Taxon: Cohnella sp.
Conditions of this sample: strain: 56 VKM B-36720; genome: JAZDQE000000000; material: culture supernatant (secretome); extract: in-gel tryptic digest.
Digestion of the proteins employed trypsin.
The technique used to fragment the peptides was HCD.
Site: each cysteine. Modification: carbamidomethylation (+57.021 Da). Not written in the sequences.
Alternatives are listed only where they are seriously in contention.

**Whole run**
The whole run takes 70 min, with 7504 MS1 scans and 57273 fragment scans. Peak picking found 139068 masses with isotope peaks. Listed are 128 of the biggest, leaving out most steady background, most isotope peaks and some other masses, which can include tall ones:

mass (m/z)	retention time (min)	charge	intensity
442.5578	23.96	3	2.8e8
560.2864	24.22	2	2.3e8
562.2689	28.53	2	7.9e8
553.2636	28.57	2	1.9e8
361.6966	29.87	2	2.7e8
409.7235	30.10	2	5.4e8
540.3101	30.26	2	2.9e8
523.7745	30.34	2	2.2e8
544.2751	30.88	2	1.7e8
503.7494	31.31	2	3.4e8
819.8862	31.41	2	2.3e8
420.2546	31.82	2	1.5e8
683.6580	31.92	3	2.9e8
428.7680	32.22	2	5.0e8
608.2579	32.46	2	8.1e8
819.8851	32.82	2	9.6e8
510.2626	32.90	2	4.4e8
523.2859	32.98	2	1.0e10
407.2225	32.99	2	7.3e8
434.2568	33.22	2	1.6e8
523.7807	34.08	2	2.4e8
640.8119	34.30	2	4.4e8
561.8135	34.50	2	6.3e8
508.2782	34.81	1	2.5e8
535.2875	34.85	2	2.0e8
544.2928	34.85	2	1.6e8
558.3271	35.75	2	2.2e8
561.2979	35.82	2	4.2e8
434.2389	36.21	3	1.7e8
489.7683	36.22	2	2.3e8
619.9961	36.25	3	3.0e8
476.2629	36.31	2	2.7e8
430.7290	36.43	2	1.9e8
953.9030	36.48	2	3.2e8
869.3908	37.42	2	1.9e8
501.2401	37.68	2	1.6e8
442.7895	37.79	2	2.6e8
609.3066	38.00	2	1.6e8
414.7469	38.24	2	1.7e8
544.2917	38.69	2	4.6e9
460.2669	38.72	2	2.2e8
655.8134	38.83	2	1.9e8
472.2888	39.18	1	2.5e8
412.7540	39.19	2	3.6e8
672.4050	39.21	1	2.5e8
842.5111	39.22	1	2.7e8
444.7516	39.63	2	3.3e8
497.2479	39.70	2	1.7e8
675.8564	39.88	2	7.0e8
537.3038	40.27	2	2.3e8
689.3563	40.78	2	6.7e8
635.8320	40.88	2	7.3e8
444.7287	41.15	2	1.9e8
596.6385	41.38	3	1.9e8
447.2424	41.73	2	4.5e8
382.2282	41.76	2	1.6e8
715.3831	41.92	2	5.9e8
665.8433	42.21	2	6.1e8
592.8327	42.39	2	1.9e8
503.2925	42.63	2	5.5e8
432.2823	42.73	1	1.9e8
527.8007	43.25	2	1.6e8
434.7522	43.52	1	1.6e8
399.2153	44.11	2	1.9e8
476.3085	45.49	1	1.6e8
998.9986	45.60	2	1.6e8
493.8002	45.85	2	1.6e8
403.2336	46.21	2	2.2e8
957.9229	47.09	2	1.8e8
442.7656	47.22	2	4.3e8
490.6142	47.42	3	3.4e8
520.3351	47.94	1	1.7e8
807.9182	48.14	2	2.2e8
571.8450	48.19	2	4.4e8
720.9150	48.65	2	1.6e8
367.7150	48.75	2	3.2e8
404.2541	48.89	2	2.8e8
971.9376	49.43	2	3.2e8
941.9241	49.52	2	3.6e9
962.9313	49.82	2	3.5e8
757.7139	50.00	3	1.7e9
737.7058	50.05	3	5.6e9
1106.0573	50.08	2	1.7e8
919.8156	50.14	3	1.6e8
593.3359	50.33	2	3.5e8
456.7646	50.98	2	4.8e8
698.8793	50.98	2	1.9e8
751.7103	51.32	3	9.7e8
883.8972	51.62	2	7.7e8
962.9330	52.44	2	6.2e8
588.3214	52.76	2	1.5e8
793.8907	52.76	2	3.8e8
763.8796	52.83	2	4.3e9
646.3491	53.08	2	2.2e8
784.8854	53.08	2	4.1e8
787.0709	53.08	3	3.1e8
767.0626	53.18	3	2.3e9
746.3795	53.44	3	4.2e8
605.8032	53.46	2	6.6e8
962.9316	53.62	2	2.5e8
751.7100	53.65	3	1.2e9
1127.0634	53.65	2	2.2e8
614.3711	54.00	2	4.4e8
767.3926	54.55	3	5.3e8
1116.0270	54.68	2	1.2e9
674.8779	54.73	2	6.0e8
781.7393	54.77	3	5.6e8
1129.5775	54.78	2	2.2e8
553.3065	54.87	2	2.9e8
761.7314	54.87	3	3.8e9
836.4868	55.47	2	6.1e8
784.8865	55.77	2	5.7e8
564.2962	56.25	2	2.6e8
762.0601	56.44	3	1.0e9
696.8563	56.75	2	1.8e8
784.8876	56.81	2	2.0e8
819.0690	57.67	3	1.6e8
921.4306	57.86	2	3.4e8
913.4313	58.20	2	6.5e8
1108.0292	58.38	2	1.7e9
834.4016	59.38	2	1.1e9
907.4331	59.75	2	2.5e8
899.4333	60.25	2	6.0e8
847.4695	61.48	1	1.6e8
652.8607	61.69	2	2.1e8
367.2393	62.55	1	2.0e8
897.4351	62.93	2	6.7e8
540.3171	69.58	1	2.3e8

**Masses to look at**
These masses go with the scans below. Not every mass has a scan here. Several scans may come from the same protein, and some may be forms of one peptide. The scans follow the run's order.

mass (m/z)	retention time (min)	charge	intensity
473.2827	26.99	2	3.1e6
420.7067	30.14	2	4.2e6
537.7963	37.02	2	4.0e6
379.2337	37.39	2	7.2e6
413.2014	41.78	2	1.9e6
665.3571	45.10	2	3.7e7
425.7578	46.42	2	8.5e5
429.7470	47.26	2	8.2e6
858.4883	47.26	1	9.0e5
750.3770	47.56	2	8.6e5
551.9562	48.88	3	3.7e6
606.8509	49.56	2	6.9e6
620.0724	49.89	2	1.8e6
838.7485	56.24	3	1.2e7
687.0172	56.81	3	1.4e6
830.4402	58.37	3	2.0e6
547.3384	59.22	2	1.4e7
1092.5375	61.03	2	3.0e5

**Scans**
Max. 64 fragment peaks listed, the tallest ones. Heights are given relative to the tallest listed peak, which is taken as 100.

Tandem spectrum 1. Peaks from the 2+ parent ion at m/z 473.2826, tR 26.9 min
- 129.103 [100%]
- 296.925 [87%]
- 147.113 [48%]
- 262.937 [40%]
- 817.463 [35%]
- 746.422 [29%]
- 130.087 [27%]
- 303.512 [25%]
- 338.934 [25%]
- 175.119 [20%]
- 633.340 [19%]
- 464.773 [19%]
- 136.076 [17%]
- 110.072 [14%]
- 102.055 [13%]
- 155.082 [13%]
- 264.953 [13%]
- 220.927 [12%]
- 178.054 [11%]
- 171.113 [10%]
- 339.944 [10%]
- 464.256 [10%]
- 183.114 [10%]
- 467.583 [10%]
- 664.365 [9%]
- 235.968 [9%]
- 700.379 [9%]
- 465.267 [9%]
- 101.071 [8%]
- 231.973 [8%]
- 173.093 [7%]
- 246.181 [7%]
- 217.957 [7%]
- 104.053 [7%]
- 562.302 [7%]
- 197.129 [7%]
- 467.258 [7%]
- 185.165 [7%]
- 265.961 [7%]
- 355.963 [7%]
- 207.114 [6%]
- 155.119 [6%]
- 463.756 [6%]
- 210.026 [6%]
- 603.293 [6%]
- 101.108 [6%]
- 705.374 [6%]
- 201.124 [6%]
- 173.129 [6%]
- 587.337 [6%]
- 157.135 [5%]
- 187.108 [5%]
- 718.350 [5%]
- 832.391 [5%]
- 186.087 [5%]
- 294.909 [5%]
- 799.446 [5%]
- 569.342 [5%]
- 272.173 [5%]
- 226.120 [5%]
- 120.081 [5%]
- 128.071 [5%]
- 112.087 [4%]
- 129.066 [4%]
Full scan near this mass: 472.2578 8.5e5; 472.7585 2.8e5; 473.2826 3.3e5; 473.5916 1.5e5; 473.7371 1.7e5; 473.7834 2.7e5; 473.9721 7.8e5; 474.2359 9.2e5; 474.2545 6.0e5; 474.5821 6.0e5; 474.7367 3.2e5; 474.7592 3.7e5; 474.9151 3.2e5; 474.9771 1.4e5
Top candidate: KAIANAMVK
ID confidence: almost certain, 99%
Protein: Dihydrolipoamide acetyltransferase component of pyruvate dehydrogenase complex (KB449_11990, A0ABT6TGI3, Cohnella hashimotonis)
Labelled peaks:
147.113 y1 +K
246.181 y2 +V
562.302 y5 +NAM
633.340 y6 +A
746.422 y7 +I
817.463 y8 +A
569.342 b6
700.379 b7 +M
799.446 b8 +V
129.103 y1-H2O
130.087 y1-NH3
183.114 b2-NH3
101.108 a1
464.773 prec-NH3^2
104.053 imm. M

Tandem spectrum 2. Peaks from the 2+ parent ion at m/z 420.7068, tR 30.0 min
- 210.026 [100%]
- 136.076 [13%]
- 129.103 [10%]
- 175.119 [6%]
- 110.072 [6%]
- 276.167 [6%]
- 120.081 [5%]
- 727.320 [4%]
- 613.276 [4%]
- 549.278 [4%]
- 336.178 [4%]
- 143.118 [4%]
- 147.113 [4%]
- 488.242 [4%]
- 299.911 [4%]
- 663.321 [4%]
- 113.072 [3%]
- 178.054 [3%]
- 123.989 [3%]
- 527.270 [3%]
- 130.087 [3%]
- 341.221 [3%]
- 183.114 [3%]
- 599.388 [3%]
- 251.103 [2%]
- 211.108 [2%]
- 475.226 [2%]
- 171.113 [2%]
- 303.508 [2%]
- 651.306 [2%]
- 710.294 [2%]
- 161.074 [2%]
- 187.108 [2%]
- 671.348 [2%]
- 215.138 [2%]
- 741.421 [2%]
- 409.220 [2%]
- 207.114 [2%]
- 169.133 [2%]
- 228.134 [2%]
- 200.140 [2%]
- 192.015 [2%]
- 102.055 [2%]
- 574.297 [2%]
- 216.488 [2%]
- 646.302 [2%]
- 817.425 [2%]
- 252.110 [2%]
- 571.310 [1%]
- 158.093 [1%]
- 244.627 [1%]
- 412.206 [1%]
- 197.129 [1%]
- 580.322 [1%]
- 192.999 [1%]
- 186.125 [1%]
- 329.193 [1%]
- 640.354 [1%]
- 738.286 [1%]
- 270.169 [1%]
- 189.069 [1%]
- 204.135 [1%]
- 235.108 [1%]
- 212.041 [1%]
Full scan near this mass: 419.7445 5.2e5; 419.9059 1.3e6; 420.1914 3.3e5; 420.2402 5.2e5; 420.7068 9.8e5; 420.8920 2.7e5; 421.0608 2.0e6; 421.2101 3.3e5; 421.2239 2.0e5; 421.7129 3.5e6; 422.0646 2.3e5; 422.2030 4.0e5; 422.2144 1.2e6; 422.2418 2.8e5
Top candidate: LNGM[Oxidation]SFR
ID confidence: highly likely, 90%
Protein: Glyceraldehyde-3-phosphate dehydrogenase (gap, A0ABT6TRD7, Cohnella hashimotonis)
Labelled peaks:
175.119 y1 +R
409.220 y3 +SF
613.276 y5 +GM[Oxidation]
727.320 y6 +N
228.134 b2 +LN
158.093 y1-NH3
549.278 y5-CH4SO
663.321 y6-CH4SO
710.294 y6-NH3
211.108 b2-NH3
200.140 a2
120.081 imm. F

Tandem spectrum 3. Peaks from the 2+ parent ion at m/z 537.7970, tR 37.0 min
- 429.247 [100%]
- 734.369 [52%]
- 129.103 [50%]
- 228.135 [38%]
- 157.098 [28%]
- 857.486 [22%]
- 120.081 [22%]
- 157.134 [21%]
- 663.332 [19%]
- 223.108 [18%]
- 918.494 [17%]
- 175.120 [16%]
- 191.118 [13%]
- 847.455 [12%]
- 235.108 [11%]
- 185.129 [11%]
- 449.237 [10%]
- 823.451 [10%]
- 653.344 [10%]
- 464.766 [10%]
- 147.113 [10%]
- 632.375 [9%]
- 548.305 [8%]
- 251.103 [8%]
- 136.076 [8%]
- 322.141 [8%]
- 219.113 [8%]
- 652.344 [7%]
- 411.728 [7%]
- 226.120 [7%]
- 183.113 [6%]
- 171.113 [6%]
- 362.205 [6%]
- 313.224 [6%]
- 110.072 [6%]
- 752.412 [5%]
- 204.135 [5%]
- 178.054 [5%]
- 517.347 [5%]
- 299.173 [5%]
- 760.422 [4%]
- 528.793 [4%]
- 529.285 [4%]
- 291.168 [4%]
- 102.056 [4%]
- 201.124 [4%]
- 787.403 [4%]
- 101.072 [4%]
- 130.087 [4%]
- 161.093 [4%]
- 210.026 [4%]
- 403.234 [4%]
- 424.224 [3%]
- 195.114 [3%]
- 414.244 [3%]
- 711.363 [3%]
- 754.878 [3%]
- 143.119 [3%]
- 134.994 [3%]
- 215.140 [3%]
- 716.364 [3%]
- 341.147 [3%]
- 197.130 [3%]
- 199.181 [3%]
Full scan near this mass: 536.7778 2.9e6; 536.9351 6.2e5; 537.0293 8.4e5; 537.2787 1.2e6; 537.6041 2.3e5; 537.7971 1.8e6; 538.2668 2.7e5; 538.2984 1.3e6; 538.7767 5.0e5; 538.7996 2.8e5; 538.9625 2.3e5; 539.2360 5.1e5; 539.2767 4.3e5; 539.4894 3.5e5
Top candidate: GVAIADVSGTGK
ID confidence: almost certain, 99%
Protein: Dihydrolipoamide acetyltransferase component of pyruvate dehydrogenase complex (KB449_11990, A0ABT6TGI3, Cohnella hashimotonis)
Labelled peaks:
147.113 y1 +K
204.135 y2 +G
362.205 y4 +GT
449.237 y5 +S
548.305 y6 +V
663.332 y7 +D
734.369 y8 +A
847.455 y9 +I
918.494 y10 +A
157.098 b2 +GV
228.135 b3 +A
130.087 y1-NH3
716.364 y8-H2O
129.103 a2
528.793 prec-H2O^2
529.285 prec-NH3^2

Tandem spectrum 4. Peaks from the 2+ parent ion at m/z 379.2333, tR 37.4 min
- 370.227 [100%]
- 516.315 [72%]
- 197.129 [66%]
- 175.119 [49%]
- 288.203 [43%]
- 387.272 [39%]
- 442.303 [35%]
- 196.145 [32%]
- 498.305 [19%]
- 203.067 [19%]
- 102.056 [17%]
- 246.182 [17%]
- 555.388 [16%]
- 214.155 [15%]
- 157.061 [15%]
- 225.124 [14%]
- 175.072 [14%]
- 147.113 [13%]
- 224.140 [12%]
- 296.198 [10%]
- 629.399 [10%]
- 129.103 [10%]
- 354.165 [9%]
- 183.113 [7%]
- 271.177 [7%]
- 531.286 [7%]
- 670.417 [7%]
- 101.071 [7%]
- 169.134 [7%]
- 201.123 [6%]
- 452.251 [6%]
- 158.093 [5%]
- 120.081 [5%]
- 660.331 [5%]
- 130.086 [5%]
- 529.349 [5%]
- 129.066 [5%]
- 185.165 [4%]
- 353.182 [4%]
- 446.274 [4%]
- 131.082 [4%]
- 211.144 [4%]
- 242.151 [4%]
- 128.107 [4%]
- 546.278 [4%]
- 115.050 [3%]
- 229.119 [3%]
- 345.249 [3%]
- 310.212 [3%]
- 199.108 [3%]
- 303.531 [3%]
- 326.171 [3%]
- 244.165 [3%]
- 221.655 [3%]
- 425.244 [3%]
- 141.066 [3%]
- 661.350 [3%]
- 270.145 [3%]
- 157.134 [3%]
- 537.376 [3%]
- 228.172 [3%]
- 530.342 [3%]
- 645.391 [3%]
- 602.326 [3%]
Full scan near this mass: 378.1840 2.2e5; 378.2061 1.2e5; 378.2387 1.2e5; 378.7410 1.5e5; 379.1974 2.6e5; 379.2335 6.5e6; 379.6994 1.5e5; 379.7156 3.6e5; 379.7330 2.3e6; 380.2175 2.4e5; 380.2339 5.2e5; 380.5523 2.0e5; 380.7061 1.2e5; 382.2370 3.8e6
Top candidate: no reliable match

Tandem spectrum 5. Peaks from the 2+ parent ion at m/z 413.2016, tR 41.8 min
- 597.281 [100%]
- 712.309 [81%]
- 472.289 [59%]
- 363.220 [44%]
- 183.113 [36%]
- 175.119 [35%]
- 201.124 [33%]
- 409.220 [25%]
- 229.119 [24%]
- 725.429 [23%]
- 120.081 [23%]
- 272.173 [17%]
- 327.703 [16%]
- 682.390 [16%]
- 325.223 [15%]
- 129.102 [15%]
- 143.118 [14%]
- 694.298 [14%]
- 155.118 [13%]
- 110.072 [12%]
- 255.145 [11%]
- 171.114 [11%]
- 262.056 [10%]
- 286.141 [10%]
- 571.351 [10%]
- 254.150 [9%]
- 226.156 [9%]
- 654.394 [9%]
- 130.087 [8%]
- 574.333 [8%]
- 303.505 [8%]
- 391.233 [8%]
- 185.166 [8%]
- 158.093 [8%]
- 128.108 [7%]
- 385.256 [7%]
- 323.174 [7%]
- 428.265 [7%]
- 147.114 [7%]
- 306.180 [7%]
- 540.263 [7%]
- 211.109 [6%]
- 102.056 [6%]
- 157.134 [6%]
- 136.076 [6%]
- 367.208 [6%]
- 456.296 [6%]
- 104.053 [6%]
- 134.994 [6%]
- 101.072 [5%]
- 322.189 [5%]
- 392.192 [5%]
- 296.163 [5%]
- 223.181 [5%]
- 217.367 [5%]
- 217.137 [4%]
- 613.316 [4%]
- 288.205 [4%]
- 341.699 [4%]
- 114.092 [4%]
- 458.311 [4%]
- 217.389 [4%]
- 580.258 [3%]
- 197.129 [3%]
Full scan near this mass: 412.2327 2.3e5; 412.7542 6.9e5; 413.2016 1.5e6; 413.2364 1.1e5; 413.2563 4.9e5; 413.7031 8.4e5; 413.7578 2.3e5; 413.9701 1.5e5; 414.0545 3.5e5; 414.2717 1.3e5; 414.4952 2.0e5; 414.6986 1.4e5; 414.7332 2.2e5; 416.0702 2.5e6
Against scan 2, this peptide measures about 15.01 Da lighter. The peaks in common include that scan's y1 and y3. Shifted by that mass: scan 2's y6 to 712.309.
Top candidate: LN[Deamidated]GMSFR
ID confidence: almost certain, 99%
Protein: Glyceraldehyde-3-phosphate dehydrogenase (gap, A0ABT6TRD7, Cohnella hashimotonis)
Labelled peaks:
175.119 y1 +R
322.189 y2 +F
409.220 y3 +S
540.263 y4 +M
597.281 y5 +G
712.309 y6 +N[Deamidated]
229.119 b2 +LN[Deamidated]
286.141 b3 +G
158.093 y1-NH3
392.192 y3-NH3
580.258 y5-NH3
694.298 y6-H2O
211.109 b2-H2O
201.124 a2
104.053 imm. M
120.081 imm. F

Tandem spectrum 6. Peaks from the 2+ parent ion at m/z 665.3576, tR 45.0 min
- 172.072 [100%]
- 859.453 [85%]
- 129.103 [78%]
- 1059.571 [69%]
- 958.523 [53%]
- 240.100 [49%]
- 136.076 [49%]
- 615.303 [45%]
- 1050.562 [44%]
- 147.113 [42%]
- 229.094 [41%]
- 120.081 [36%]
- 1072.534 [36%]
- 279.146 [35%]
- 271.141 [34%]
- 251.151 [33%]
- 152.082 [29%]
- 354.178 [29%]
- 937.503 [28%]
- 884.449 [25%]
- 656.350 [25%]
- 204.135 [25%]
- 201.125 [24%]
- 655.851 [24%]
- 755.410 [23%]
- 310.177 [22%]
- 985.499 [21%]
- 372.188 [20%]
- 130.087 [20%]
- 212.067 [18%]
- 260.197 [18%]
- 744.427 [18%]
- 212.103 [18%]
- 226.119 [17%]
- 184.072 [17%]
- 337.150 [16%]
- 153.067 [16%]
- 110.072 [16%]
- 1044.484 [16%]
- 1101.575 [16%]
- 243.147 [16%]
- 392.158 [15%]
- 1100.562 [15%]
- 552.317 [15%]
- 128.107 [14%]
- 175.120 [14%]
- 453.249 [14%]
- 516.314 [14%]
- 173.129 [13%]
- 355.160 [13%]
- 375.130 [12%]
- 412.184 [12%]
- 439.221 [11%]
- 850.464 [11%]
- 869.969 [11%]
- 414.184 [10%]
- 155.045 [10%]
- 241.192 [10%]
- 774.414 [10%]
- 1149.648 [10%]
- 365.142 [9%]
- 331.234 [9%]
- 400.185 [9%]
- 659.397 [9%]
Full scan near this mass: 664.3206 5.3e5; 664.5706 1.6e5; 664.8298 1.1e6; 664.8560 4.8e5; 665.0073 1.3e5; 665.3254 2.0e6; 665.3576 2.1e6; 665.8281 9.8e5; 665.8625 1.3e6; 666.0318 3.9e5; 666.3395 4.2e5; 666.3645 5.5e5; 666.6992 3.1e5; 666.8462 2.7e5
Top candidate: GNVTVDEVNAALK
ID confidence: almost certain, 99%
Protein: Glyceraldehyde-3-phosphate dehydrogenase (gap, A0ABT6TRD7, Cohnella hashimotonis)
Labelled peaks:
147.113 y1 +K
260.197 y2 +L
331.234 y3 +A
516.314 y5 +NA
744.427 y7 +EV
859.453 y8 +D
958.523 y9 +V
1059.571 y10 +T
172.072 b2 +GN
271.141 b3 +V
372.188 b4 +T
129.103 y1-H2O
130.087 y1-NH3
155.045 b2-NH3
354.178 b4-H2O
355.160 b4-NH3
453.249 b5-H2O
243.147 a3
656.350 prec-H2O^2

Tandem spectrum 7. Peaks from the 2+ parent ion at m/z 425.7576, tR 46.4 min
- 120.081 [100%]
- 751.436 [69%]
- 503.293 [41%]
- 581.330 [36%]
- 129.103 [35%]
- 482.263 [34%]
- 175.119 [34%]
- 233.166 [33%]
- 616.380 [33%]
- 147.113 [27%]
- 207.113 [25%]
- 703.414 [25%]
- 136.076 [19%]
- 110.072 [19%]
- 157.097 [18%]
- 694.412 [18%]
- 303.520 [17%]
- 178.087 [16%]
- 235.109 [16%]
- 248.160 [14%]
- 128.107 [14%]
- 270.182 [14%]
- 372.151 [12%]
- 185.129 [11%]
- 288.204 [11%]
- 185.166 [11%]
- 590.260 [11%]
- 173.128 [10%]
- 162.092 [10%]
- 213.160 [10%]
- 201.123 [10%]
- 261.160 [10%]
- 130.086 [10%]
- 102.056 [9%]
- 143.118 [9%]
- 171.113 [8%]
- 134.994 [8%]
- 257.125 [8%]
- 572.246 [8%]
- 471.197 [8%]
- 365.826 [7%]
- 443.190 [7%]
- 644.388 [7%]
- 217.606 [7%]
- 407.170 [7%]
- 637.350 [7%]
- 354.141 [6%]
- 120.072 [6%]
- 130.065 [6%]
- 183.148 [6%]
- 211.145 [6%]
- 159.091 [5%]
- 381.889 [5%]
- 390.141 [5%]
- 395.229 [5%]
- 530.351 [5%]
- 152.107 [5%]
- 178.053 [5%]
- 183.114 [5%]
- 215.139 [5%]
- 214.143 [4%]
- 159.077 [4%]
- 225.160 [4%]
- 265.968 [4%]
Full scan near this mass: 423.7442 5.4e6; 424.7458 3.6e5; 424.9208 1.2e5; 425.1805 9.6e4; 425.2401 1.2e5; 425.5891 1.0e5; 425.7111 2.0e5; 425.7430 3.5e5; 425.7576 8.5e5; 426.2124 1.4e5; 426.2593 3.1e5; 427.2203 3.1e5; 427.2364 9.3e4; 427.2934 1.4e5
Top candidate: VGLVSFTK
ID confidence: almost certain, 99%
Protein: SDR family oxidoreductase (KB449_04825, A0ABT6TBQ3, Cohnella hashimotonis)
Labelled peaks:
147.113 y1 +K
248.160 y2 +T
395.229 y3 +F
482.263 y4 +S
581.330 y5 +V
694.412 y6 +L
751.436 y7 +G
157.097 b2 +VG
270.182 b3 +L
130.086 y1-NH3
129.103 a2
120.081 imm. F

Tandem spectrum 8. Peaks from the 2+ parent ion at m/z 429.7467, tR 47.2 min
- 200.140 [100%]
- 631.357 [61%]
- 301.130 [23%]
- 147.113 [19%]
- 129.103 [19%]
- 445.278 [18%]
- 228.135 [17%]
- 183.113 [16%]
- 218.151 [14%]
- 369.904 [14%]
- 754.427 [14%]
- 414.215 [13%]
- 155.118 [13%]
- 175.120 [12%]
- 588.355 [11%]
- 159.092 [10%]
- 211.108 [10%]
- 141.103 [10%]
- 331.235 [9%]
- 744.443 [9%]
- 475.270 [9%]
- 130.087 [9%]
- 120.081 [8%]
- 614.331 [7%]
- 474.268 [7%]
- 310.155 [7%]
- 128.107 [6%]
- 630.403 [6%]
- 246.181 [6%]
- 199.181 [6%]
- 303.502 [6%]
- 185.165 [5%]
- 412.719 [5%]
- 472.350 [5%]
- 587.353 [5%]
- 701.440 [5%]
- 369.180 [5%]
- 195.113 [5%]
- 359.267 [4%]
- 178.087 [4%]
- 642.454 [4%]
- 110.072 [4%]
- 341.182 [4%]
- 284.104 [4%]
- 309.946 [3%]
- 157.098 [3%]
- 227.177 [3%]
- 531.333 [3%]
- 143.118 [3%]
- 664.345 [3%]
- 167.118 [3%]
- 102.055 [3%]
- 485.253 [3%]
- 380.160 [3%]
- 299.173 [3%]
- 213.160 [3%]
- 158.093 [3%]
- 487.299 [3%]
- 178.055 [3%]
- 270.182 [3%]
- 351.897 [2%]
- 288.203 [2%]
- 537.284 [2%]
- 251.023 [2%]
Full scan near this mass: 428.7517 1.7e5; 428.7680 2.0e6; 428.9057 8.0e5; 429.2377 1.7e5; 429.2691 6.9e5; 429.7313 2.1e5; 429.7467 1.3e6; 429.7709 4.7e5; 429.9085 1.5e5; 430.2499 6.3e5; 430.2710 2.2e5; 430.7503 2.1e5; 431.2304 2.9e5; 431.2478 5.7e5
Top candidate: NIWNIAK
ID confidence: almost certain, 99%
Protein: Dihydrolipoamide acetyltransferase component of pyruvate dehydrogenase complex (KB449_11990, A0ABT6TGI3, Cohnella hashimotonis)
Labelled peaks:
147.113 y1 +K
218.151 y2 +A
331.235 y3 +I
445.278 y4 +N
631.357 y5 +W
744.443 y6 +I
228.135 b2 +NI
414.215 b3 +W
129.103 y1-H2O
130.087 y1-NH3
614.331 y5-NH3
211.108 b2-NH3
200.140 a2
299.173 internal NIA
301.130 internal WN
485.253 internal WNIA
159.092 imm. W

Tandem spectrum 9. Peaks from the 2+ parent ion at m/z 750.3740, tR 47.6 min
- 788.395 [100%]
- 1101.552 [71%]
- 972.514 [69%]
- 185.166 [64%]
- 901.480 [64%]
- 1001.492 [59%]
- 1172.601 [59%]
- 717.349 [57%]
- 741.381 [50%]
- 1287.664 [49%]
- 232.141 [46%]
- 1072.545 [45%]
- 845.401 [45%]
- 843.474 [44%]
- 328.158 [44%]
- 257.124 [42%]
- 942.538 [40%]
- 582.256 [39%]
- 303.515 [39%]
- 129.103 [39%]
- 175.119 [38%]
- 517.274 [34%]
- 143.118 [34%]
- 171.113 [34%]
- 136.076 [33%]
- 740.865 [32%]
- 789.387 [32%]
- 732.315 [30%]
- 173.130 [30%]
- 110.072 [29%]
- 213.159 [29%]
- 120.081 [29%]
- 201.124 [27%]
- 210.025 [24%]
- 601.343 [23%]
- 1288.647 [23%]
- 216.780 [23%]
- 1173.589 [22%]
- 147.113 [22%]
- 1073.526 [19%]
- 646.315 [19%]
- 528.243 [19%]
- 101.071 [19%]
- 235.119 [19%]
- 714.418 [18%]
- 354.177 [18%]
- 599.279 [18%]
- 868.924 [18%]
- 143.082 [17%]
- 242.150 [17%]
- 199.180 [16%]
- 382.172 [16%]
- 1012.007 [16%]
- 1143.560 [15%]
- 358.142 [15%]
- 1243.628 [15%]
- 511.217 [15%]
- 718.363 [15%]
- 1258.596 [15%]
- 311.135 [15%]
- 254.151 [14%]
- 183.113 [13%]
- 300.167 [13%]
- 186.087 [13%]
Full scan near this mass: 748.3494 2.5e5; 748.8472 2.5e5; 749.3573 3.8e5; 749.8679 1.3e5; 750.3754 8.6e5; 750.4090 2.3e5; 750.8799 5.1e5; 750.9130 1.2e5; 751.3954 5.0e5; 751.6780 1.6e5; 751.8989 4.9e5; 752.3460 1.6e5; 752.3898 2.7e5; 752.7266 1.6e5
Top candidate: GIADAAGVLDEESPR
ID confidence: almost certain, 99%
Protein: SDR family oxidoreductase (KB449_04825, A0ABT6TBQ3, Cohnella hashimotonis)
Labelled peaks:
175.119 y1 +R
732.315 y6
845.401 y7 +L
1001.492 y9 +GV
1143.560 y11 +AA
1258.596 y12 +D
171.113 b2 +GI
242.150 b3 +A
599.279 y5-H2O
143.118 a2

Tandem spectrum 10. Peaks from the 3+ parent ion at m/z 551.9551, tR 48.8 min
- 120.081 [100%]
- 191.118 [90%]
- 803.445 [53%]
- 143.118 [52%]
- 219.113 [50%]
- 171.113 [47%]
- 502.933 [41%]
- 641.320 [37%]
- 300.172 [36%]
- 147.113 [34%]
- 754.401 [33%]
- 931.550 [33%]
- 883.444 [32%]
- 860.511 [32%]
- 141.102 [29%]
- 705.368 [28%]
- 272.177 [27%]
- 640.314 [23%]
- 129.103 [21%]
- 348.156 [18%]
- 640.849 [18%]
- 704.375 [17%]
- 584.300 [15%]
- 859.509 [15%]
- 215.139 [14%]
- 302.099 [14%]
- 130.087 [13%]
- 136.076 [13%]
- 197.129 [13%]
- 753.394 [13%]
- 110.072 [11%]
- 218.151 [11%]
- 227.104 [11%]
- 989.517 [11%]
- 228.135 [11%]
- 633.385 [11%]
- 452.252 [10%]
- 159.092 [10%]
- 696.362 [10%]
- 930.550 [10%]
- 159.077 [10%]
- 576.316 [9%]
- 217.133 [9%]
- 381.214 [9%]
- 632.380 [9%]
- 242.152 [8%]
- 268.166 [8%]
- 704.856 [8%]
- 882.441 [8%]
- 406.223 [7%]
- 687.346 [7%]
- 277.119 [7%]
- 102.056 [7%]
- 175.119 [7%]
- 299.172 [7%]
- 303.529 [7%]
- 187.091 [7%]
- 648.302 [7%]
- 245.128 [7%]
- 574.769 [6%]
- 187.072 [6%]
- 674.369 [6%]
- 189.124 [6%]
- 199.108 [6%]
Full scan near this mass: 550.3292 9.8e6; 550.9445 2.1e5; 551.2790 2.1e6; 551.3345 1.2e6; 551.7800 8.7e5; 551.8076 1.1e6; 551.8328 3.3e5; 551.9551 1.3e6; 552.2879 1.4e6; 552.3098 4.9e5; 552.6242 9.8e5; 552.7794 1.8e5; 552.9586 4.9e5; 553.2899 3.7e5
Top candidate: FPELGEGLHEGEIVK
ID confidence: almost certain, 99%
Protein: Dihydrolipoamide acetyltransferase component of pyruvate dehydrogenase complex (KB449_11990, A0ABT6TGI3, Cohnella hashimotonis)
Labelled peaks:
147.113 y1 +K
674.369 y6
406.223 y7^2 +H
584.300 y11^2
640.849 y12^2 +L
705.368 y13^2 +E
502.933 y14^3 +P
245.128 b2 +FP
648.302 b12^2
129.103 y1-H2O
130.087 y1-NH3
696.362 y13-H2O^2
574.769 b11-H2O^2
217.133 a2
102.056 imm. E
110.072 imm. H
120.081 imm. F
Likely interfering peptide: AFEIGMAYAK, charge 2, m/z 550.78; its peaks: y2 218.151, b2 219.113, b3 348.156, y3 381.214, y4 452.252, y6 640.314, y7 753.394, y8 882.441

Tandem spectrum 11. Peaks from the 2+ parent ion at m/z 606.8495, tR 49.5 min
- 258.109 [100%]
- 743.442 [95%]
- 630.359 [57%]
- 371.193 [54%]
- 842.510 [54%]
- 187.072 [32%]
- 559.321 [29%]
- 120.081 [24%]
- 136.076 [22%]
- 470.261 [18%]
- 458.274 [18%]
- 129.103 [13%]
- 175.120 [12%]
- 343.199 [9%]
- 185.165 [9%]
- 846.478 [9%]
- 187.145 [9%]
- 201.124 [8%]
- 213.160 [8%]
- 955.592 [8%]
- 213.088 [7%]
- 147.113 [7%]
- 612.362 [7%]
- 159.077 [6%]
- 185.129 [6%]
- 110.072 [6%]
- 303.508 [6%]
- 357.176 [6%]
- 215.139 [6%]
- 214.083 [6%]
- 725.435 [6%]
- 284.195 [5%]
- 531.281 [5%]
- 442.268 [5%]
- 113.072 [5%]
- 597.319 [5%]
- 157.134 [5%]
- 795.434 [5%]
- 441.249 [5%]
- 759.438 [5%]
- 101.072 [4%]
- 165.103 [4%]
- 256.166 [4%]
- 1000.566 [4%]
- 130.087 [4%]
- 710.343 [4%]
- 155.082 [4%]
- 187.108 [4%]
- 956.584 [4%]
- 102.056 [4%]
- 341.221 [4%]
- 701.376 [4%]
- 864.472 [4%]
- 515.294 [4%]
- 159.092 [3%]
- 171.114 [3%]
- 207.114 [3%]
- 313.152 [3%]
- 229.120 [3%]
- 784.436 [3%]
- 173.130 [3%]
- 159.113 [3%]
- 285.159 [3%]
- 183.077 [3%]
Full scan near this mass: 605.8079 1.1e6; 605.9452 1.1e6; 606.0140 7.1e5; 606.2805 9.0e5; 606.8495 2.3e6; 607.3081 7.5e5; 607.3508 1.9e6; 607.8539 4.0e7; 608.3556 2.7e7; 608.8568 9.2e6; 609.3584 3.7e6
Top candidate: DAALVLATPSVR
ID confidence: highly likely, 90%
Protein: Dihydrolipoamide acetyltransferase component of pyruvate dehydrogenase complex (KB449_11990, A0ABT6TGI3, Cohnella hashimotonis)
Labelled peaks:
175.120 y1 +R
458.274 y4 +PSV
559.321 y5 +T
630.359 y6 +A
743.442 y7 +L
842.510 y8 +V
955.592 y9 +L
187.072 b2 +DA
258.109 b3 +A
371.193 b4 +L
470.261 b5 +V
441.249 y4-NH3
725.435 y7-H2O
159.077 a2
343.199 a4
442.268 a5
157.134 internal AL-CO
159.113 internal SV-CO
185.129 internal AL
185.165 internal LV-CO
187.108 internal SV
213.160 internal LV
256.166 internal AAL
357.176 internal ATPS

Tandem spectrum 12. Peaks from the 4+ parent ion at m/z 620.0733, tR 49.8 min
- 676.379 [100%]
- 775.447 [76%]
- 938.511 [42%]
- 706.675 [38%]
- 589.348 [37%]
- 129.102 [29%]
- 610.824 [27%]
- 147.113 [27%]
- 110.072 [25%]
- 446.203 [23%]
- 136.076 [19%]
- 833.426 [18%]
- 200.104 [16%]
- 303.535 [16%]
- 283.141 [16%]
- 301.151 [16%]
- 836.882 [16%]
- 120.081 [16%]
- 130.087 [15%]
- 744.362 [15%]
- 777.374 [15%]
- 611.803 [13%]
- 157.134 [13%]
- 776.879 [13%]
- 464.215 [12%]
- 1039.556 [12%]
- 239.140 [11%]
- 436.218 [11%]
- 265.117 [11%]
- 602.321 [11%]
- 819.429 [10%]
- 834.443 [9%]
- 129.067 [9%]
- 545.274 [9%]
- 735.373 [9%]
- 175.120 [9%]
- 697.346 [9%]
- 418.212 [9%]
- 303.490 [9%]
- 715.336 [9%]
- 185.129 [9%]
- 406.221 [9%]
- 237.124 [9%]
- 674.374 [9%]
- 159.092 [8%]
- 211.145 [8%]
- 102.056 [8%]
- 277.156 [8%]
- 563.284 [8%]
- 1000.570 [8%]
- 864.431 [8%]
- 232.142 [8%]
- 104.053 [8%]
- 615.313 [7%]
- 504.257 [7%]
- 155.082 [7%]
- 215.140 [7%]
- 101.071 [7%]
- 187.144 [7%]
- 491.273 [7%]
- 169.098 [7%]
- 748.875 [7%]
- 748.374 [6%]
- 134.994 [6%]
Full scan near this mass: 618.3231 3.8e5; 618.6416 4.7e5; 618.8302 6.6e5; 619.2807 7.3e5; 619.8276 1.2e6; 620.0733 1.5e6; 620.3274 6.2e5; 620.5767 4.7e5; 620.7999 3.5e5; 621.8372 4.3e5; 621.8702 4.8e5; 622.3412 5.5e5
Top candidate: ARFEYRFPELGEGLHEGEIVK with an M+1 precursor
ID confidence: highly likely, 90%
Protein: Dihydrolipoamide acetyltransferase component of pyruvate dehydrogenase complex (KB449_11990, A0ABT6TGI3, Cohnella hashimotonis)
Labelled peaks:
147.113 y1 +K
674.374 y6
406.221 y7^2 +H
491.273 y9^2 +GL
504.257 b4
748.374 b12^2
776.879 b13^2 +G
833.426 b14^2 +L
706.675 b18^3
744.362 b19^3 +I
129.102 y1-H2O
130.087 y1-NH3
615.313 prec-H2O^4
102.056 imm. E
110.072 imm. H
120.081 imm. F
136.076 imm. Y
748.875 b12^2 M+1
777.374 b13^2 M+1

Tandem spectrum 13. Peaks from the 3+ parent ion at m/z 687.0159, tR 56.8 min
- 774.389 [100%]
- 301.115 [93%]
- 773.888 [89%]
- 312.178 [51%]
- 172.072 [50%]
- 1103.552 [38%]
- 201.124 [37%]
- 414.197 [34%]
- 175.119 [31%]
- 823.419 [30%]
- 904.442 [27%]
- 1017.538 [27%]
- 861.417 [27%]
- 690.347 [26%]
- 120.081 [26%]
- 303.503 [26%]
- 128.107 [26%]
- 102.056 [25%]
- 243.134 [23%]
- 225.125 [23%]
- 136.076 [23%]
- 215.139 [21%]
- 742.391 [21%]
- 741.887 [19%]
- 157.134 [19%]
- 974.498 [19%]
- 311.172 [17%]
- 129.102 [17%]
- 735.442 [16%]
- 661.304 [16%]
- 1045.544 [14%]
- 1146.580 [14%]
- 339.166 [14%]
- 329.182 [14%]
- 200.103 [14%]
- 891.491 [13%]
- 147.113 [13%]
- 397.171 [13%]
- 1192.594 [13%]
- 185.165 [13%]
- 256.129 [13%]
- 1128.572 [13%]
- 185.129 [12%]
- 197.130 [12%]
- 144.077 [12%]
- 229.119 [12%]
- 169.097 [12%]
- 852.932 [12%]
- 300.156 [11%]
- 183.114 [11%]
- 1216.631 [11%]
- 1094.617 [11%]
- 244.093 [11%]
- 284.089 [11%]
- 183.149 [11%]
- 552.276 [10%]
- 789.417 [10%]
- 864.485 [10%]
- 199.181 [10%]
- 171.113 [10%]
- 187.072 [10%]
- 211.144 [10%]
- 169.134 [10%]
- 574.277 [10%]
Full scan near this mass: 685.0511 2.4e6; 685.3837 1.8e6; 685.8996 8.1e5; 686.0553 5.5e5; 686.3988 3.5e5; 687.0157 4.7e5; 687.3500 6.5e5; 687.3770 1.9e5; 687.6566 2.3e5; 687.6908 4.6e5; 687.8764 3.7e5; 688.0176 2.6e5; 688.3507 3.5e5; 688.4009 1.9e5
Top candidate: NGEIVPASVM[Oxidation]ALSLSFDHR
ID confidence: almost certain, 99%
Protein: Dihydrolipoamide acetyltransferase component of pyruvate dehydrogenase complex (KB449_11990, A0ABT6TGI3, Cohnella hashimotonis)
Labelled peaks:
175.119 y1 +R
312.178 y2 +H
574.277 y4 +FD
661.304 y5 +S
774.389 y6 +L
861.417 y7 +S
974.498 y8 +L
1045.544 y9 +A
1192.594 y10 +M[Oxidation]
773.888 y14^2
823.419 y15^2 +V
172.072 b2 +NG
301.115 b3 +E
414.197 b4 +I
741.887 y14-CH4SO^2
284.089 b3-NH3
397.171 b4-NH3
144.077 a2
157.134 internal AL-CO
169.097 internal PA
169.134 internal VP-CO
183.114 internal LS-H2O
185.129 internal AL
187.072 internal GE
197.130 internal VP
201.124 internal LS
215.139 internal EI-CO
225.125 internal EI-H2O
243.134 internal EI
256.129 internal PAS
300.156 internal GEI
102.056 imm. E
120.081 imm. F
742.391 y14-CH4SO^2 M+1

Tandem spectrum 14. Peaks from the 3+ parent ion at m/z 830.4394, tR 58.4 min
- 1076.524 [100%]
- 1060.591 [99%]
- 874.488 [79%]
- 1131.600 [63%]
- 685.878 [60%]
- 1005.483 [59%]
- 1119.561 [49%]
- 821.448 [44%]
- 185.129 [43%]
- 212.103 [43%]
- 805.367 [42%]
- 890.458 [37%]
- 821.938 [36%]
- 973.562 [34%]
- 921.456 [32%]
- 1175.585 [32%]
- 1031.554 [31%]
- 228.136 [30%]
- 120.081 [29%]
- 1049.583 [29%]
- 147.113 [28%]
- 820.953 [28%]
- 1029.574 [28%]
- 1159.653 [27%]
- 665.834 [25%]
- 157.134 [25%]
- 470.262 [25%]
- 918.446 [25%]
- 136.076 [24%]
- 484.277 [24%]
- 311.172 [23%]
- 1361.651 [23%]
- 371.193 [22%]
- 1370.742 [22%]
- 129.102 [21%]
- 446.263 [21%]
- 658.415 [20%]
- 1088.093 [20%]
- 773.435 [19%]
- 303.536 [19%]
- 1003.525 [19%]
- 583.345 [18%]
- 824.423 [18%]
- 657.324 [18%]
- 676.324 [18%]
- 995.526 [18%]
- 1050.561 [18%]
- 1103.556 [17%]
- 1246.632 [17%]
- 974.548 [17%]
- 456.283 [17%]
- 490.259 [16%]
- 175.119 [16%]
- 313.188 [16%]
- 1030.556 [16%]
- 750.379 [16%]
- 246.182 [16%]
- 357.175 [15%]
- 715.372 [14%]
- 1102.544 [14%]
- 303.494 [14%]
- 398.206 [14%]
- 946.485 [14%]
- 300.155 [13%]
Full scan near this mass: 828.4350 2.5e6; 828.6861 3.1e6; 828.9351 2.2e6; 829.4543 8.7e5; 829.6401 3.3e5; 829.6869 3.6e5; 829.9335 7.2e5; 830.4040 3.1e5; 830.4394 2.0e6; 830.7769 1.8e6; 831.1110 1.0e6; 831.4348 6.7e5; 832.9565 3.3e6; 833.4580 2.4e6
Top candidate: LNGM[Oxidation]SFRVPTPNVSVTDLVAEVK
ID confidence: almost certain, 99%
Protein: Glyceraldehyde-3-phosphate dehydrogenase (gap, A0ABT6TRD7, Cohnella hashimotonis)
Labelled peaks:
147.113 y1 +K
246.182 y2 +V
446.263 y4 +AE
658.415 y6 +LV
773.435 y7 +D
874.488 y8 +T
973.562 y9 +V
1060.591 y10 +S
1159.653 y11 +V
1370.742 y13 +PN
685.878 y13^2
1029.574 y19^2
1131.600 y21^2 +GM[Oxidation]
228.136 b2 +LN
921.456 b8
1119.561 b10 +PT
665.834 b12^2 +PN
715.372 b13^2 +V
129.102 y1-H2O
805.367 b7-NH3
1102.544 b10-NH3
657.324 b12-NH3^2
750.379 b14-NH3^2
824.423 prec-H2O^3
212.103 internal PN
300.155 internal VAE
311.172 internal PNV
398.206 internal PNVS
120.081 imm. F
1103.556 b10-NH3 M+1

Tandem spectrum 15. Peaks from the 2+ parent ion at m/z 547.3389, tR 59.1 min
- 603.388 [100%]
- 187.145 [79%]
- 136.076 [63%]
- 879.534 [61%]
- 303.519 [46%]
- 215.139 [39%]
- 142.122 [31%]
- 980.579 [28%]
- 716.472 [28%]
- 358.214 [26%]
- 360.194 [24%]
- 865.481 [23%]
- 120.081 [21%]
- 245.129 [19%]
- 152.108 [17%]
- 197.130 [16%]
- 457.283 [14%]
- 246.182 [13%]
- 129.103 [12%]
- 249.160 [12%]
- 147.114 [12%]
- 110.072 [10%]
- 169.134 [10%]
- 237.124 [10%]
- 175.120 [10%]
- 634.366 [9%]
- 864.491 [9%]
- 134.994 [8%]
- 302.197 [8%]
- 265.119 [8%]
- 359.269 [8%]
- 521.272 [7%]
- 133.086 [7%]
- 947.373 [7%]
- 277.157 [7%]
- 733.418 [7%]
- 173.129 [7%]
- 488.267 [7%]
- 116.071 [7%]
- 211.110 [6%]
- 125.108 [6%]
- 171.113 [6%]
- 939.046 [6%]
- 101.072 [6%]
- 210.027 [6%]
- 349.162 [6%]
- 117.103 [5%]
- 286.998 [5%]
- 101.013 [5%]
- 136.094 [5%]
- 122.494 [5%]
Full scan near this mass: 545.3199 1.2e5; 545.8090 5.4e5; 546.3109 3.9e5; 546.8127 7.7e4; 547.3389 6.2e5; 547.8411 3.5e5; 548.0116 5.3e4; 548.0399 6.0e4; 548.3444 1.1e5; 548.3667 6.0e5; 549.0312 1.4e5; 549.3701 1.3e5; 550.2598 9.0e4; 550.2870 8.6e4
Top candidate: LTYLPFIVK
ID confidence: almost certain, 99%
Protein: Dihydrolipoamide acetyltransferase component of pyruvate dehydrogenase complex (KB449_11990, A0ABT6TGI3, Cohnella hashimotonis)
Labelled peaks:
147.114 y1 +K
246.182 y2 +V
359.269 y3 +I
603.388 y5 +PF
302.197 y5^2
716.472 y6 +L
879.534 y7 +Y
980.579 y8 +T
215.139 b2 +LT
129.103 y1-H2O
197.130 b2-H2O
360.194 b3-H2O
187.145 a2
237.124 internal TY-CO
245.129 internal PF
249.160 internal YL-CO
265.119 internal TY
277.157 internal YL
358.214 internal LPF
457.283 internal PFIV
120.081 imm. F
136.076 imm. Y

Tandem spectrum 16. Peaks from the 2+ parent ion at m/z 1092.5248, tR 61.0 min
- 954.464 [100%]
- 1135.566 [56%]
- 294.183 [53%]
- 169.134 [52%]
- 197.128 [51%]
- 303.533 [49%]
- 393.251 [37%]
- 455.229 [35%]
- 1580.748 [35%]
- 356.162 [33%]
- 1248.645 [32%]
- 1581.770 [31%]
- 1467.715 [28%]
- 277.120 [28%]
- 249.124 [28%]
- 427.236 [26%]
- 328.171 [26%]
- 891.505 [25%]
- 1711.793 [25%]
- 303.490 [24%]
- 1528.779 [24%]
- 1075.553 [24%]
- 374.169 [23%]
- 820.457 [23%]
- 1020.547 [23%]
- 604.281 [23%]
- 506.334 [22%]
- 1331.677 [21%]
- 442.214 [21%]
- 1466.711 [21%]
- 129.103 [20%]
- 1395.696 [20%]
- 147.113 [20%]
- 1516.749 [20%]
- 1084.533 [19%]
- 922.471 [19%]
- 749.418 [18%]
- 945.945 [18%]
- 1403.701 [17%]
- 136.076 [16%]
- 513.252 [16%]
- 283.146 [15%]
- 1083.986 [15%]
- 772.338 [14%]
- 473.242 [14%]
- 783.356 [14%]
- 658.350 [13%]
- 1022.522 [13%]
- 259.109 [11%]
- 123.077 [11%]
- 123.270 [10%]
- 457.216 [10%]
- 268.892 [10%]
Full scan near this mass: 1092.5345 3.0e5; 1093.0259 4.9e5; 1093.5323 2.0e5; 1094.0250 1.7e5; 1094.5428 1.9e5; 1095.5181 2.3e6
Top candidate: EFPVMNAM[Oxidation]IDEAANEIVFK
ID confidence: almost certain, 99%
Protein: Dihydrolipoamide acetyltransferase component of pyruvate dehydrogenase complex (KB449_11990, A0ABT6TGI3, Cohnella hashimotonis)
Labelled peaks:
147.113 y1 +K
294.183 y2 +F
393.251 y3 +V
506.334 y4 +I
749.418 y6 +NE
820.457 y7 +A
891.505 y8 +A
1020.547 y9 +E
1135.566 y10 +D
1248.645 y11 +I
1395.696 y12 +M[Oxidation]
1466.711 y13 +A
1580.748 y14 +N
1711.793 y15 +M
954.464 y17^2 +PV
277.120 b2 +EF
374.169 b3 +P
473.242 b4 +V
604.281 b5 +M
129.103 y1-H2O
1331.677 y12-CH4SO
922.471 y17-CH4SO^2
945.945 y17-NH3^2
259.109 b2-H2O
356.162 b3-H2O
455.229 b4-H2O
772.338 b7-NH3
249.124 a2
169.134 internal PV-CO
197.128 internal PV
328.171 internal PVM
442.214 internal PVMN
513.252 internal PVMNA
1467.715 y13 M+1

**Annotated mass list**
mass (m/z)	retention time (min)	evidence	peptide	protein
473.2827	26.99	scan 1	KAIANAMVK	Dihydrolipoamide acetyltransferase component of pyruvate dehydrogenase complex (A0ABT6TGI3)
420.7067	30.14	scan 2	LNGM[Oxidation]SFR	gap
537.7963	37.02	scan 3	GVAIADVSGTGK	Dihydrolipoamide acetyltransferase component of pyruvate dehydrogenase complex (A0ABT6TGI3)
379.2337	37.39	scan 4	unknown	-
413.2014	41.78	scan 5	LN[Deamidated]GMSFR	gap
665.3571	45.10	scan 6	GNVTVDEVNAALK	gap
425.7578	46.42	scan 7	VGLVSFTK	SDR family oxidoreductase (A0ABT6TBQ3)
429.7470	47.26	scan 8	NIWNIAK	Dihydrolipoamide acetyltransferase component of pyruvate dehydrogenase complex (A0ABT6TGI3)
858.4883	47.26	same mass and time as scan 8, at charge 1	NIWNIAK	Dihydrolipoamide acetyltransferase component of pyruvate dehydrogenase complex (A0ABT6TGI3)
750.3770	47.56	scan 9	GIADAAGVLDEESPR	SDR family oxidoreductase (A0ABT6TBQ3)
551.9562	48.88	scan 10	FPELGEGLHEGEIVK	Dihydrolipoamide acetyltransferase component of pyruvate dehydrogenase complex (A0ABT6TGI3)
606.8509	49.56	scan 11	DAALVLATPSVR	Dihydrolipoamide acetyltransferase component of pyruvate dehydrogenase complex (A0ABT6TGI3)
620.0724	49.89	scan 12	ARFEYRFPELGEGLHEGEIVK with an M+1 precursor	Dihydrolipoamide acetyltransferase component of pyruvate dehydrogenase complex (A0ABT6TGI3)
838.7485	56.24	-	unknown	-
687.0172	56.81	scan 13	NGEIVPASVM[Oxidation]ALSLSFDHR	Dihydrolipoamide acetyltransferase component of pyruvate dehydrogenase complex (A0ABT6TGI3)
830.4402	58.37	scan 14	LNGM[Oxidation]SFRVPTPNVSVTDLVAEVK	gap
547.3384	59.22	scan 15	LTYLPFIVK	Dihydrolipoamide acetyltransferase component of pyruvate dehydrogenase complex (A0ABT6TGI3)
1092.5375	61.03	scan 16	EFPVMNAM[Oxidation]IDEAANEIVFK	Dihydrolipoamide acetyltransferase component of pyruvate dehydrogenase complex (A0ABT6TGI3)

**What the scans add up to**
- Scans 1, 3, 8, 10, 11, 12, 13, 15 and 16: 9 peptides of Dihydrolipoamide acetyltransferase component of pyruvate dehydrogenase complex (KB449_11990, A0ABT6TGI3, Cohnella hashimotonis). These scans cover residues 2-22, 142-153, 160-171, 231-239, 276-284, 292-310, 337-343 and 405-423 of its 451 residues.
- Scans 2, 5, 6 and 14: 3 peptides of Glyceraldehyde-3-phosphate dehydrogenase (gap, A0ABT6TRD7, Cohnella hashimotonis). These scans cover residues 227-262 of its 335 residues.
- Scans 7 and 9: 2 peptides of SDR family oxidoreductase (KB449_04825, A0ABT6TBQ3, Cohnella hashimotonis). These scans cover residues 162-169 and 198-212 of its 260 residues.